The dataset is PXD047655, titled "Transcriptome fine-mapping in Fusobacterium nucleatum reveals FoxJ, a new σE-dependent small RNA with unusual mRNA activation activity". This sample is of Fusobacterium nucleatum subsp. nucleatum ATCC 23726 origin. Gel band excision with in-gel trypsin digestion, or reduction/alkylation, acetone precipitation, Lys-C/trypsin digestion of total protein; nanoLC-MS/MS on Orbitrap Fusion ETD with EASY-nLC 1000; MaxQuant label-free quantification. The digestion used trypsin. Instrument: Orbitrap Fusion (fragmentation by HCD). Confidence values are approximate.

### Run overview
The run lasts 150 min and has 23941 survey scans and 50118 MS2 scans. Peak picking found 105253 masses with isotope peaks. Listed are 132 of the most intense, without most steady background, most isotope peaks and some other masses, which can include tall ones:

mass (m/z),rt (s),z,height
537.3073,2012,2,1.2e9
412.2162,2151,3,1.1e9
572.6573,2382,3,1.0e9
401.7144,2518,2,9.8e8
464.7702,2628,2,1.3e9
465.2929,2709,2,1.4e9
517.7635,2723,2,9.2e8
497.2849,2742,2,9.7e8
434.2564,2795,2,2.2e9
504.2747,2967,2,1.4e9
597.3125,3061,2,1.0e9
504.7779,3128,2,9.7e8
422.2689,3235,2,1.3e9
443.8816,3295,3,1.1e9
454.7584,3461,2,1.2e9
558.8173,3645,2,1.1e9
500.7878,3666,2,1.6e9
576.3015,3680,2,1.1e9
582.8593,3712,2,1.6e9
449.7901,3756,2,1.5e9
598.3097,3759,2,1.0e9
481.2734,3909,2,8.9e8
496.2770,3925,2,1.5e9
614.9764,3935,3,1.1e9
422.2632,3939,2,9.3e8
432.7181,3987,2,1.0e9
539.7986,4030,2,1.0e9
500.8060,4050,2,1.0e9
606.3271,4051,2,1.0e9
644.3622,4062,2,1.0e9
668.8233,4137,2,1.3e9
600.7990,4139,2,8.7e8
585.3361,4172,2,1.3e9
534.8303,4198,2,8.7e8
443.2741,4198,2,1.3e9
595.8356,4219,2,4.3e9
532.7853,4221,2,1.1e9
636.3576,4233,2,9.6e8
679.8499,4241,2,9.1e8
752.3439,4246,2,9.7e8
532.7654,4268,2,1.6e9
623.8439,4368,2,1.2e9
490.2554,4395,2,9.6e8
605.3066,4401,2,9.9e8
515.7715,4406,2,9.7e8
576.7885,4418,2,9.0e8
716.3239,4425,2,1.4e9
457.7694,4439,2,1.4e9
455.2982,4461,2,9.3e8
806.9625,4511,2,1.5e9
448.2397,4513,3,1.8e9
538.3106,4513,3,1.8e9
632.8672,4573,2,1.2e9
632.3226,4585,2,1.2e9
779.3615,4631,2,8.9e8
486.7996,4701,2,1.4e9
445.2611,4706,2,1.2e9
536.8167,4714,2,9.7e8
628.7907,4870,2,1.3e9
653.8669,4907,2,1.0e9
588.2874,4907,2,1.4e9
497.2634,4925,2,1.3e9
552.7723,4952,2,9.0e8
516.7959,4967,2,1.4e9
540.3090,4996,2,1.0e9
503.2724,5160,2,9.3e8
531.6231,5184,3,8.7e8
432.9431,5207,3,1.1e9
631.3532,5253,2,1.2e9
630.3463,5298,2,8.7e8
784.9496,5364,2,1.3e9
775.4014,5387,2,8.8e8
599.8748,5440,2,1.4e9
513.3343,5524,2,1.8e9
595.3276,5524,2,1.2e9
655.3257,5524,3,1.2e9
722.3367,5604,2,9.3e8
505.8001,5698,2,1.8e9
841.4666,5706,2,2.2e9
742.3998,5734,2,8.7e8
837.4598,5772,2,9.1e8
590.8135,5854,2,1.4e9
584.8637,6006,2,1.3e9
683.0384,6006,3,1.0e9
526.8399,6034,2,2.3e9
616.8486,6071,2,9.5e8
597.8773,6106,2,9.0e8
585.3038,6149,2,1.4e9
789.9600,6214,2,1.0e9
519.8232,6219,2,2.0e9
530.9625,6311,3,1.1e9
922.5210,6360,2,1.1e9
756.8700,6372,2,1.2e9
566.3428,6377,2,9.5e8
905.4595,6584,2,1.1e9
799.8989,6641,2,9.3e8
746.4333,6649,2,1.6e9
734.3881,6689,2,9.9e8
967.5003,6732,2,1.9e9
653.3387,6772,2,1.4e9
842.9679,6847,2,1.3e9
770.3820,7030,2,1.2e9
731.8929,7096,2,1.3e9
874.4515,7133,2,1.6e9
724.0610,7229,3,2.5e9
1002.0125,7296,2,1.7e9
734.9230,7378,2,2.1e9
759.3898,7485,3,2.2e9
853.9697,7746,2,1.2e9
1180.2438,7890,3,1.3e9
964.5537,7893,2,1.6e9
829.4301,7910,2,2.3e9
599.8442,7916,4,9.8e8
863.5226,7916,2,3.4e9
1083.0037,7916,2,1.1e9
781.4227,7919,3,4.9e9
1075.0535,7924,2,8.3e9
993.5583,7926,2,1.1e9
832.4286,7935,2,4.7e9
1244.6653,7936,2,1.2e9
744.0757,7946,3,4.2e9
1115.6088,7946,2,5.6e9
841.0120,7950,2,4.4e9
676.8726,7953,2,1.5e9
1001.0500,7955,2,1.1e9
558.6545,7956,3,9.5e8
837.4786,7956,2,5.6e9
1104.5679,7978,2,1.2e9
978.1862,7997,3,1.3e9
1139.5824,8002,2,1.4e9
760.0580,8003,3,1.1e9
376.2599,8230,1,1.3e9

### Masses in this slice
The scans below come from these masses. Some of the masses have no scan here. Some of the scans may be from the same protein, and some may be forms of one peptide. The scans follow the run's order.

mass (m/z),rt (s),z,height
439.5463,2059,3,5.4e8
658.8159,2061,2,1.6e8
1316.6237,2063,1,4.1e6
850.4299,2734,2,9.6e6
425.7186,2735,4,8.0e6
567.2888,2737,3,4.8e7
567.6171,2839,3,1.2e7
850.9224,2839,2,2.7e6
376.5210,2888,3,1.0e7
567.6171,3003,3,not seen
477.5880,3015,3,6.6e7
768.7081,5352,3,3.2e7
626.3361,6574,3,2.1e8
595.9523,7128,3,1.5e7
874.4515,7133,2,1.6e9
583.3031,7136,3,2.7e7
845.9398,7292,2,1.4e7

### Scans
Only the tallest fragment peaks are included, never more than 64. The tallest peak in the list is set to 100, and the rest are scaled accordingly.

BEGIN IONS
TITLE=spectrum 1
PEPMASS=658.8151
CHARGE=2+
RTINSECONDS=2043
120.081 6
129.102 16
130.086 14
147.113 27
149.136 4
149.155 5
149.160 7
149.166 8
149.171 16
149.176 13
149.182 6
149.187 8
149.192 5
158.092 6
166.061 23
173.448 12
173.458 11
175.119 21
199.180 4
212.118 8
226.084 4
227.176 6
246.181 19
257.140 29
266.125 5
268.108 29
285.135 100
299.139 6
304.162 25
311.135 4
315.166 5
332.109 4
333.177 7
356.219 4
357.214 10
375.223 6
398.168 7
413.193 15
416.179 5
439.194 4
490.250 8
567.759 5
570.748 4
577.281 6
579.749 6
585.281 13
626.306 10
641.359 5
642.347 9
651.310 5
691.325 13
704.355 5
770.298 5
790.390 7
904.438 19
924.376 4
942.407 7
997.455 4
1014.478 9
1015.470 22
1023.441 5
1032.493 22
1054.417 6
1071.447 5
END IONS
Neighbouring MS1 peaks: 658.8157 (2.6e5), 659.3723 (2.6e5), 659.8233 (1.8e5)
Peak annotations:
147.11 → y1 +K
246.18 → y2 +V
375.22 → y3 +E
490.25 → y4 +D
577.28 → y5 +S
691.33 → y6 +N
790.39 → y7 +V
904.44 → y8 +N
1032.49 → y9 +Q
585.28 → y10^2 +H
285.14 → b2 +FH
413.19 → b3 +Q
626.31 → b5 +NV
942.41 → b8 +NSD
1071.45 → b9 +E
129.10 → y1-H2O
130.09 → y1-NH3
357.21 → y3-H2O
1014.48 → y9-H2O
1015.47 → y9-NH3
1054.42 → b9-NH3
257.14 → a2
266.13 → internal HQ
332.11 → internal SDE
416.18 → internal VNSD
120.08 → F immonium
Sequence: FHQNVNSDEVK, 99%
Protein: Glutamate dehydrogenase (gluD, D5RE87)

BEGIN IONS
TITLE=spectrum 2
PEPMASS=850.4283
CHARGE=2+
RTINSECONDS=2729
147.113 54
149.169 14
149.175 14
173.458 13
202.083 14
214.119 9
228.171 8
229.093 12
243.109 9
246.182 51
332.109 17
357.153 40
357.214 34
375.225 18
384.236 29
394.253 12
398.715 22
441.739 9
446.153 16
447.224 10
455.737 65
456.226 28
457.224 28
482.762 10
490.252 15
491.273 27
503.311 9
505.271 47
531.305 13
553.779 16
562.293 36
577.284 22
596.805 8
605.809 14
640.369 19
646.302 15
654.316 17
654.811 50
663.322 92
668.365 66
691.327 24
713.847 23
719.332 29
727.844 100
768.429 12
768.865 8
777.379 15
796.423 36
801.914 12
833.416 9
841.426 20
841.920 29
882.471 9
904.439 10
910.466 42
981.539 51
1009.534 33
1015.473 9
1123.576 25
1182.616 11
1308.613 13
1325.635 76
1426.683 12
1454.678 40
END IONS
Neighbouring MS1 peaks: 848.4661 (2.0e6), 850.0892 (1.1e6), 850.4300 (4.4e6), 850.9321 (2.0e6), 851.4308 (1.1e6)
Compared with scan 1, this peptide measures about 383.23 Da heavier. Shared peaks include that scan's y1, y2, y3, y4, y5, y6 and y8. Moved by the same mass: scan 1's b2 to 668.37 (b6 here), b3 to 796.42 (b7 here), b5 to 1009.53 (b9 here), b8 to 1325.64 (b12 here), b9 to 1454.68 (b13 here).
Peak annotations:
147.11 → y1 +K
246.18 → y2 +V
375.23 → y3 +E
490.25 → y4 +D
577.28 → y5 +S
691.33 → y6 +N
904.44 → y8 +NV
384.24 → b4
531.31 → b5 +F
668.37 → b6 +H
796.42 → b7 +Q
398.72 → b7^2
910.47 → b8 +N
455.74 → b8^2
1009.53 → b9 +V
505.27 → b9^2
1123.58 → b10 +N
562.29 → b10^2
605.81 → b11^2 +S
1325.64 → b12 +D
663.32 → b12^2
1454.68 → b13 +E
727.84 → b13^2
777.38 → b14^2 +V
228.17 → y2-H2O
357.21 → y3-H2O
1015.47 → y9-NH3
447.22 → b8-NH3^2
553.78 → b10-NH3^2
596.81 → b11-H2O^2
1308.61 → b12-NH3
654.32 → b12-H2O^2
654.81 → b12-NH3^2
719.33 → b13-NH3^2
768.87 → b14-NH3^2
503.31 → a5
640.37 → a6
768.43 → a7
882.47 → a8
981.54 → a9
1426.68 → a13
841.43 → precursor-H2O^2
841.92 → precursor-NH3^2
202.08 → internal NS
214.12 → internal NV
243.11 → internal QN
332.11 → internal SDE
446.15 → internal NSDE
Sequence: GGIRFHQNVNSDEVK, 99%
Protein: Glutamate dehydrogenase (gluD, D5RE87)

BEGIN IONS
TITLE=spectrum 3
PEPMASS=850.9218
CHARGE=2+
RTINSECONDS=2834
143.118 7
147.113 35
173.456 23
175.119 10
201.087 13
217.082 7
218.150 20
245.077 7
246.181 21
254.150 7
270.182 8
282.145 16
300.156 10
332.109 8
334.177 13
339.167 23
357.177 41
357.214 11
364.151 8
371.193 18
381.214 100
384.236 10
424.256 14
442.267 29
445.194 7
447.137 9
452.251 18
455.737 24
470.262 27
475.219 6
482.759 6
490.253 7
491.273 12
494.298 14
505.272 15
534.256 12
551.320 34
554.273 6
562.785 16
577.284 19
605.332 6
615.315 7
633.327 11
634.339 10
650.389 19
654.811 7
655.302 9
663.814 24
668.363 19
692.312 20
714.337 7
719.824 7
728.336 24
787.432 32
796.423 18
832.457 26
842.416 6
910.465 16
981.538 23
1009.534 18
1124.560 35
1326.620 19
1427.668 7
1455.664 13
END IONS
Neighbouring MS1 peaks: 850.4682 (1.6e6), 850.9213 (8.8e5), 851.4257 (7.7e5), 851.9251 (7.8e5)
Against scan 2, this peptide measures about 0.99 Da heavier. The peaks in common include that scan's b8, b8^2, b9, b9^2, y1, y2, y4 and y5. Moved by the same mass, divided by the ion's charge: scan 2's b10 to 1124.56, b10^2 to 562.79, b12 to 1326.62, b12^2 to 663.81, b13 to 1455.66.
Peak annotations:
147.11 → y1 +K
246.18 → y2 +V
490.25 → y4 +DE
577.28 → y5 +S
692.31 → y6 +N[+0.9840]
384.24 → b4
668.36 → b6 +FH
796.42 → b7 +Q
910.47 → b8 +N
455.74 → b8^2
1009.53 → b9 +V
505.27 → b9^2
1124.56 → b10 +N[+0.9840]
562.79 → b10^2
1326.62 → b12 +SD
663.81 → b12^2
1455.66 → b13 +E
728.34 → b13^2
357.21 → y3-H2O
554.27 → b10-NH3^2
654.81 → b12-H2O^2
655.30 → b12-NH3^2
719.82 → b13-NH3^2
981.54 → a9
1427.67 → a13
842.42 → precursor-NH3^2
332.11 → internal SDE
447.14 → internal N[+0.9840]SDE
Sequence: GGIRFHQNVN[+0.9840]SDEVK, 99%
Protein: Glutamate dehydrogenase (gluD, D5RE87)

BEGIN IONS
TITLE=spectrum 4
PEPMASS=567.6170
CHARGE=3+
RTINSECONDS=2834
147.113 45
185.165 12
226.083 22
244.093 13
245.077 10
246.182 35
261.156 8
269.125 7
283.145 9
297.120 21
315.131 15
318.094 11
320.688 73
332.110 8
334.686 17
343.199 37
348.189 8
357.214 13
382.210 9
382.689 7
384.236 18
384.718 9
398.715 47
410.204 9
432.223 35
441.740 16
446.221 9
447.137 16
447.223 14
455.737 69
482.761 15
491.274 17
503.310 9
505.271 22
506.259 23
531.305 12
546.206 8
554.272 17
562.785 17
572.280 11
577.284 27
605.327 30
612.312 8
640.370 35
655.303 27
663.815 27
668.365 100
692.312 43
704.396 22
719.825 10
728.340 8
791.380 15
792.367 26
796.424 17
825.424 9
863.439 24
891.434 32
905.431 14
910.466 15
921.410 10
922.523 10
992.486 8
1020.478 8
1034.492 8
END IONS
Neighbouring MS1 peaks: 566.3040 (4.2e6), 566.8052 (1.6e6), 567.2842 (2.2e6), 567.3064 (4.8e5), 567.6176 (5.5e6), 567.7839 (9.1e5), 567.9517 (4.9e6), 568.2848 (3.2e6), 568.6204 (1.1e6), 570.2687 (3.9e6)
Same neutral mass as scan 3, in a different charge state and at about the same time. The peaks in common include that scan's b9^2, b10^2, b12^2, b13^2, y1, y2, y5 and y6.
Peak annotations:
147.11 → y1 +K
246.18 → y2 +V
577.28 → y5 +SDE
692.31 → y6 +N[+0.9840]
791.38 → y7 +V
905.43 → y8 +N
384.24 → b4
531.31 → b5 +F
668.37 → b6 +H
334.69 → b6^2
796.42 → b7 +Q
398.72 → b7^2
910.47 → b8 +N
455.74 → b8^2
505.27 → b9^2 +V
562.79 → b10^2 +N[+0.9840]
663.82 → b12^2 +SD
728.34 → b13^2 +E
357.21 → y3-H2O
447.22 → b8-NH3^2
554.27 → b10-NH3^2
655.30 → b12-NH3^2
719.83 → b13-NH3^2
503.31 → a5
640.37 → a6
245.08 → internal DE
318.09 → internal N[+0.9840]SD
332.11 → internal SDE
447.14 → internal N[+0.9840]SDE
Sequence: GGIRFHQNVN[+0.9840]SDEVK, 99%
Protein: Glutamate dehydrogenase (gluD, D5RE87)

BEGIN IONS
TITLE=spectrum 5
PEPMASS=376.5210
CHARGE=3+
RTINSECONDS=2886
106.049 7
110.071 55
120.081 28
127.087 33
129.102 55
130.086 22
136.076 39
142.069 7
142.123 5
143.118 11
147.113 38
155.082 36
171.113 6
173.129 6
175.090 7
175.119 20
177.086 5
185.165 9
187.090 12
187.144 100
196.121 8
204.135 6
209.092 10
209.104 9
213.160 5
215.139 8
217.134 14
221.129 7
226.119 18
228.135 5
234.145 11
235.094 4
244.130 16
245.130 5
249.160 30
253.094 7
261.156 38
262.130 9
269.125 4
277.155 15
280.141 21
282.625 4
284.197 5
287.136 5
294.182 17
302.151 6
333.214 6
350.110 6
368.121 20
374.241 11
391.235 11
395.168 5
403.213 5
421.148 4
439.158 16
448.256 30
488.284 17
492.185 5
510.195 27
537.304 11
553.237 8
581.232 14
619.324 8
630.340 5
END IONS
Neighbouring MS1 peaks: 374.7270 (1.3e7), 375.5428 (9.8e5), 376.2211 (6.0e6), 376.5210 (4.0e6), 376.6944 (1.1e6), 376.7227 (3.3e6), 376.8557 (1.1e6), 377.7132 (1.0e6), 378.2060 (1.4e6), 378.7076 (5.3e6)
Peak annotations:
147.11 → y1 +K
294.18 → y2 +F
391.24 → y3 +P
196.12 → y3^2
448.26 → y4 +G
280.14 → b3 +AAH
395.17 → b4 +N[+0.9840]
510.20 → b5 +D
581.23 → b6 +A
129.10 → y1-H2O
130.09 → y1-NH3
277.16 → y2-NH3
262.13 → b3-H2O
492.19 → b5-H2O
553.24 → a6
228.14 → internal AVG
302.15 → internal GPF
368.12 → internal HN[+0.9840]D
439.16 → internal AHN[+0.9840]D
110.07 → H immonium
120.08 → F immonium
Sequence: AAHN[+0.9840]DAVGPFK, 99%
Protein: Glutamate dehydrogenase (gluD, D5RE87)

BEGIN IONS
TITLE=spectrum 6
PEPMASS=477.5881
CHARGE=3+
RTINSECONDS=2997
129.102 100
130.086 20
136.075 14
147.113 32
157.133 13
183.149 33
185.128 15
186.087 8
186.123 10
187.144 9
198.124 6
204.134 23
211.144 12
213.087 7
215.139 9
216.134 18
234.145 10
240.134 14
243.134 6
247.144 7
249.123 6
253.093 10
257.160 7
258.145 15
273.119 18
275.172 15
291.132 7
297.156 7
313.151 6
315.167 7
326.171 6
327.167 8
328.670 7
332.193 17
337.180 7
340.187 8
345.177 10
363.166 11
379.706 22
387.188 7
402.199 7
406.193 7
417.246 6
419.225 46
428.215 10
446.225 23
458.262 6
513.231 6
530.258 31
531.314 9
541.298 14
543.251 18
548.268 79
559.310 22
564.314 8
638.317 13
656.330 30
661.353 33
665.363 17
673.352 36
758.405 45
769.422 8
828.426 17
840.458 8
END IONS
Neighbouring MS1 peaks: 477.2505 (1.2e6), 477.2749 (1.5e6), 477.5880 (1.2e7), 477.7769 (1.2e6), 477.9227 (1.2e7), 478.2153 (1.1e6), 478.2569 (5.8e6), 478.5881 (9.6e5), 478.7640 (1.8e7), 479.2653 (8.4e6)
Peak annotations:
147.11 → y1 +K
275.17 → y2 +Q
332.19 → y3 +G
419.23 → y4 +S
548.27 → y5 +E
661.35 → y6 +L
758.41 → y7 +P
379.71 → y7^2
216.13 → b2 +SK
345.18 → b3 +E
446.23 → b4 +T
559.31 → b5 +L
673.35 → b6 +N
337.18 → b6^2
129.10 → y1-H2O
130.09 → y1-NH3
257.16 → y2-H2O
258.15 → y2-NH3
315.17 → y3-NH3
402.20 → y4-NH3
530.26 → y5-H2O
198.12 → b2-H2O
327.17 → b3-H2O
428.22 → b4-H2O
541.30 → b5-H2O
656.33 → b6-NH3
328.67 → b6-NH3^2
531.31 → a5
183.15 → internal PL-CO
186.09 → internal GQ
187.14 → internal TL-CO
211.14 → internal PL
215.14 → internal TL
243.13 → internal LE
273.12 → internal SGQ
340.19 → internal PLE
387.19 → internal LESG
Sequence: SKETLNPLESGQK, 99%
Protein: Glutamate dehydrogenase (gluD, D5RE87)

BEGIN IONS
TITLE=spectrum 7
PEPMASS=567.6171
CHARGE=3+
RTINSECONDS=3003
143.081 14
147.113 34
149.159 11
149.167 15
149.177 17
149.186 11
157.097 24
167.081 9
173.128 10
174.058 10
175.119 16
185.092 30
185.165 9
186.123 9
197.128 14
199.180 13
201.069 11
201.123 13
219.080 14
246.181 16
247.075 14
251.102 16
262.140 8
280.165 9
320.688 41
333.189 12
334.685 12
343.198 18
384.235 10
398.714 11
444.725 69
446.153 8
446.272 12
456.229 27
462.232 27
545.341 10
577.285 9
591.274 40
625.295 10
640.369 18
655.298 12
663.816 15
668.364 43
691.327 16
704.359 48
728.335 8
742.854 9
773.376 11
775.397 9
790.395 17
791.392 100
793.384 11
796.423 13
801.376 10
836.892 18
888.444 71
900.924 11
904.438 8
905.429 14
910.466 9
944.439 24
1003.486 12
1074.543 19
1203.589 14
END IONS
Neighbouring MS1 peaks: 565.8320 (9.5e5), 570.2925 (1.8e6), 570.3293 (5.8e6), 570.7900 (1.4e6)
Same precursor as scan 4, but 3 min later. A modification may sit on another residue here, which would move the fragments between the two sites. Recurring here: that scan's b7, b7^2, b12^2, b13^2, y1, y2, y5 and y8.
Peak annotations:
147.11 → y1 +K
246.18 → y2 +V
577.29 → y5 +SDE
691.33 → y6 +N
790.40 → y7 +V
905.43 → y8 +N[+0.9840]
384.24 → b4
668.36 → b6 +FH
334.69 → b6^2
796.42 → b7 +Q
398.71 → b7^2
456.23 → b8^2 +N[+0.9840]
663.82 → b12^2
728.34 → b13^2 +E
773.38 → y7-NH3
655.30 → b12-NH3^2
640.37 → a6
446.15 → internal NSDE
Sequence: GGIRFHQN[+0.9840]VNSDEVK, 98%
Protein: Glutamate dehydrogenase (gluD, D5RE87)

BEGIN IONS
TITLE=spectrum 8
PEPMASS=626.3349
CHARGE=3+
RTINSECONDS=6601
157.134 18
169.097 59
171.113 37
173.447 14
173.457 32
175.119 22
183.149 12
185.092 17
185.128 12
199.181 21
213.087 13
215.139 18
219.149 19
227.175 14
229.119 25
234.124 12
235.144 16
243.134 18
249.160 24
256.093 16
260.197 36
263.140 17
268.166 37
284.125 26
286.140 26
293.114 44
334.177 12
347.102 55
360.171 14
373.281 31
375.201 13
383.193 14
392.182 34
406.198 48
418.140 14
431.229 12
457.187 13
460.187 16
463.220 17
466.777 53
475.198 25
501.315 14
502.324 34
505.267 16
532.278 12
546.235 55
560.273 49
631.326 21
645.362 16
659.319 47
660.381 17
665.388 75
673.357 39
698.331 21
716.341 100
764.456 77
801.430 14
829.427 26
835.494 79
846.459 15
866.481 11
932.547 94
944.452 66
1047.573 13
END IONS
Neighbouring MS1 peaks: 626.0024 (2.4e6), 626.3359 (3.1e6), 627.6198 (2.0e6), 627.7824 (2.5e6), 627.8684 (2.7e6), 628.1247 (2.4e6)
Peak annotations:
260.20 → y2 +LK
373.28 → y3 +L
502.32 → y4 +E
665.39 → y5 +Y
764.46 → y6 +V
835.49 → y7 +A
932.55 → y8 +P
466.78 → y8^2
1047.57 → y9 +D
360.17 → b3 +KAC[+57.0215]
475.20 → b4 +D
546.24 → b5 +A
659.32 → b6 +L
716.34 → b7 +G
829.43 → b8 +L
944.45 → b9 +D
457.19 → b4-H2O
698.33 → b7-H2O
631.33 → a6
801.43 → a8
157.13 → internal AL-CO
169.10 → internal PA
171.11 → internal LG
185.09 → internal DP-CO
185.13 → internal AL
199.18 → internal LL-CO
213.09 → internal DP
215.14 → internal EL-CO
227.18 → internal LL
229.12 → internal LD
235.14 → internal VY-CO
243.13 → internal EL
263.14 → internal VY
268.17 → internal PAV
284.13 → internal DPA
286.14 → internal GLD
293.11 → internal YE
334.18 → internal AVY
347.10 → internal AC[+57.0215]D
383.19 → internal GLDP
392.18 → internal VYE
406.20 → internal YEL
418.14 → internal AC[+57.0215]DA
431.23 → internal PAVY
460.19 → internal C[+57.0215]DAL
463.22 → internal AVYE
505.27 → internal VYEL
560.27 → internal PAVYE
673.36 → internal PAVYEL
Sequence: KAC[+57.0215]DALGLDPAVYELLK with an M+1 precursor, 99%
Protein: Glutamate dehydrogenase (gluD, D5RE87)

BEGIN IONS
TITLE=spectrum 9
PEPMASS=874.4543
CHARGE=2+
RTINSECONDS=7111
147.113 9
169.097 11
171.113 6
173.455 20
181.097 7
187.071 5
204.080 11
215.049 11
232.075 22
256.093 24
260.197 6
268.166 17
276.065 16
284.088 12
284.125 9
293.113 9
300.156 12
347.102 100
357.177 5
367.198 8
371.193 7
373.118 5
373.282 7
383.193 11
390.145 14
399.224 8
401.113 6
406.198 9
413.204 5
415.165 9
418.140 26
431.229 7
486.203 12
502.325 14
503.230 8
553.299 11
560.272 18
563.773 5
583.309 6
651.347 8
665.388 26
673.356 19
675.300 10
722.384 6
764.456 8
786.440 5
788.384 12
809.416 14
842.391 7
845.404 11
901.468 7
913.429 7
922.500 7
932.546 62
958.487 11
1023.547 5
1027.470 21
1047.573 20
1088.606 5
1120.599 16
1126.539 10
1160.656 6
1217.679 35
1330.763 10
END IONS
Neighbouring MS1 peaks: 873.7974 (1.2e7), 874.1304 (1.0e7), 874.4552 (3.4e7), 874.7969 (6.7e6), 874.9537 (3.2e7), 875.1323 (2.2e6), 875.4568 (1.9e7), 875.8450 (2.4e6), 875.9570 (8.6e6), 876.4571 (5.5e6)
Peak annotations:
147.11 → y1 +K
260.20 → y2 +L
373.28 → y3 +L
502.33 → y4 +E
665.39 → y5 +Y
764.46 → y6 +V
932.55 → y8 +PA
1047.57 → y9 +D
1160.66 → y10 +L
1217.68 → y11 +G
1330.76 → y12 +L
232.08 → b2 +AC[+57.0215]
347.10 → b3 +D
418.14 → b4 +A
204.08 → a2
390.15 → a4
169.10 → internal PA
171.11 → internal LG
187.07 → internal DA
268.17 → internal PAV
276.07 → internal C[+57.0215]D
284.13 → internal DPA
293.11 → internal YE
300.16 → internal DAL
357.18 → internal DALG
383.19 → internal GLDP
399.22 → internal LGLD
406.20 → internal YEL
431.23 → internal PAVY
560.27 → internal PAVYE
673.36 → internal PAVYEL
Sequence: AC[+57.0215]DALGLDPAVYELLK, 99%
Protein: Glutamate dehydrogenase (gluD, D5RE87)

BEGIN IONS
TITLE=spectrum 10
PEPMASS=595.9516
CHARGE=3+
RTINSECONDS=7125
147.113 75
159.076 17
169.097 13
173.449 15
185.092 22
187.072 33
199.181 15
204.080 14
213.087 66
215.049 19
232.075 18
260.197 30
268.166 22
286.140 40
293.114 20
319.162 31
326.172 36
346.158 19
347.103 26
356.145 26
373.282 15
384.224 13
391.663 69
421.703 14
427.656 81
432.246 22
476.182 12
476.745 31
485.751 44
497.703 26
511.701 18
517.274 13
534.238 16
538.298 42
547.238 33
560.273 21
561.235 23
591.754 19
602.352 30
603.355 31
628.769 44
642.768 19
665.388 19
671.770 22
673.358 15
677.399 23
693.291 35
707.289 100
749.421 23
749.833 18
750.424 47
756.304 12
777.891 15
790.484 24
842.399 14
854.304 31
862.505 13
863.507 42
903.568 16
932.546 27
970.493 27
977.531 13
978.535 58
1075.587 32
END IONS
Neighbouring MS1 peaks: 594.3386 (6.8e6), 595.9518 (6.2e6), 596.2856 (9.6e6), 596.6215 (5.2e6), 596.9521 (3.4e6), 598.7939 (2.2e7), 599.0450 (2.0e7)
Peak annotations:
147.11 → y1 +K
260.20 → y2 +L
373.28 → y3 +L
665.39 → y5 +YE
932.55 → y8 +PAV
777.89 → y14^2
232.08 → b2 +AC[+57.0215]
347.10 → b3 +D
854.30 → b8
204.08 → a2
Sequence: AC[+57.0215]DALGLDPAVYELLK and a calcium ion in place of two protons (+37.947 Da), position not fixed by the fragments, 40%; other, 60%
Protein: Glutamate dehydrogenase (gluD, D5RE87), if the peptide is right

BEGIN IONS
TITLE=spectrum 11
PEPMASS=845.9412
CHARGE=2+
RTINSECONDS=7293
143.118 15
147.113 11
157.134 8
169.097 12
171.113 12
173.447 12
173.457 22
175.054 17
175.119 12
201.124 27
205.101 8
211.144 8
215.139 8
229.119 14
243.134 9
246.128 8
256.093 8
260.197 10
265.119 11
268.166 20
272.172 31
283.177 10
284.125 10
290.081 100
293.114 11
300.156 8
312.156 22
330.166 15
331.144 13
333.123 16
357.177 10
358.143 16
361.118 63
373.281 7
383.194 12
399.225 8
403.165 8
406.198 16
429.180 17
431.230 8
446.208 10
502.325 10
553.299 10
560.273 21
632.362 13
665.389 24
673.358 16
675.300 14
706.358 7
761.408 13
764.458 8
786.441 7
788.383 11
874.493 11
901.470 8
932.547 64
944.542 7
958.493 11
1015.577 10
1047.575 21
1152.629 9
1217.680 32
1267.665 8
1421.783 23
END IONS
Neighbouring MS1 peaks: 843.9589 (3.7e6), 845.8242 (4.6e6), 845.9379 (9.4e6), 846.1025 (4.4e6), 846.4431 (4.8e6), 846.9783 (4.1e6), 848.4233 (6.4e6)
Relative to scan 9, the neutral mass is about 57.03 Da lighter. The peaks in common include scan 9's y2, y3, y4, y5, y6, y8, y9 and y11. Moved by the same mass: that scan's b2 to 175.05, b3 to 290.08, b4 to 361.12.
Peak annotations:
147.11 → y1 +K
260.20 → y2 +L
373.28 → y3 +L
502.33 → y4 +E
665.39 → y5 +Y
764.46 → y6 +V
932.55 → y8 +PA
1047.58 → y9 +D
1217.68 → y11 +GL
175.05 → b2 +AC
290.08 → b3 +D
361.12 → b4 +A
333.12 → a4
268.17 → internal PAV
284.13 → internal DPA
300.16 → internal DAL
357.18 → internal DALG
383.19 → internal GLDP
399.23 → internal LGLD
403.17 → internal CDAL
406.20 → internal YEL
431.23 → internal PAVY
560.27 → internal PAVYE
673.36 → internal PAVYEL
Sequence: ACDALGLDPAVYELLK, 99%
Protein: Glutamate dehydrogenase (gluD, D5RE87)

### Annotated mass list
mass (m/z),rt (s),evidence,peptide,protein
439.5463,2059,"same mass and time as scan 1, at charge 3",FHQNVNSDEVK,gluD
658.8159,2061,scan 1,FHQNVNSDEVK,gluD
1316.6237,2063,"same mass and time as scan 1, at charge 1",FHQNVNSDEVK,gluD
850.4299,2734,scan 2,GGIRFHQNVNSDEVK,gluD
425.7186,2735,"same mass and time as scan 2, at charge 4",GGIRFHQNVNSDEVK,gluD
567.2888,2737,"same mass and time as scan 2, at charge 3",GGIRFHQNVNSDEVK,gluD
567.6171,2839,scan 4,GGIRFHQNVN[+0.9840]SDEVK,gluD
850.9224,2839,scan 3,GGIRFHQNVN[+0.9840]SDEVK,gluD
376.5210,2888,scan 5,AAHN[+0.9840]DAVGPFK,gluD
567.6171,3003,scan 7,GGIRFHQN[+0.9840]VNSDEVK,gluD
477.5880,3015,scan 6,SKETLNPLESGQK,gluD
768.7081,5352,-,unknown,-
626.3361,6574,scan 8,KAC[+57.0215]DALGLDPAVYELLK with an M+1 precursor,gluD
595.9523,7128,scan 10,AC[+57.0215]DALGLDPAVYELLK with a calcium ion in place of two protons (+37.947 Da) (unlocalised) (only a guess),"gluD, if the peptide is right"
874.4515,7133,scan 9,AC[+57.0215]DALGLDPAVYELLK,gluD
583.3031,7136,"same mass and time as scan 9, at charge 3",AC[+57.0215]DALGLDPAVYELLK,gluD
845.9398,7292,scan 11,ACDALGLDPAVYELLK,gluD

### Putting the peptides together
- Scans 1, 2, 3, 4, 5, 6, 7, 8, 9 and 11: 6 peptides of Glutamate dehydrogenase (gluD, D5RE87). These scans cover residues 2-14, 18-34 and 61-86 of its 425 residues. Scan 10 may belong here too.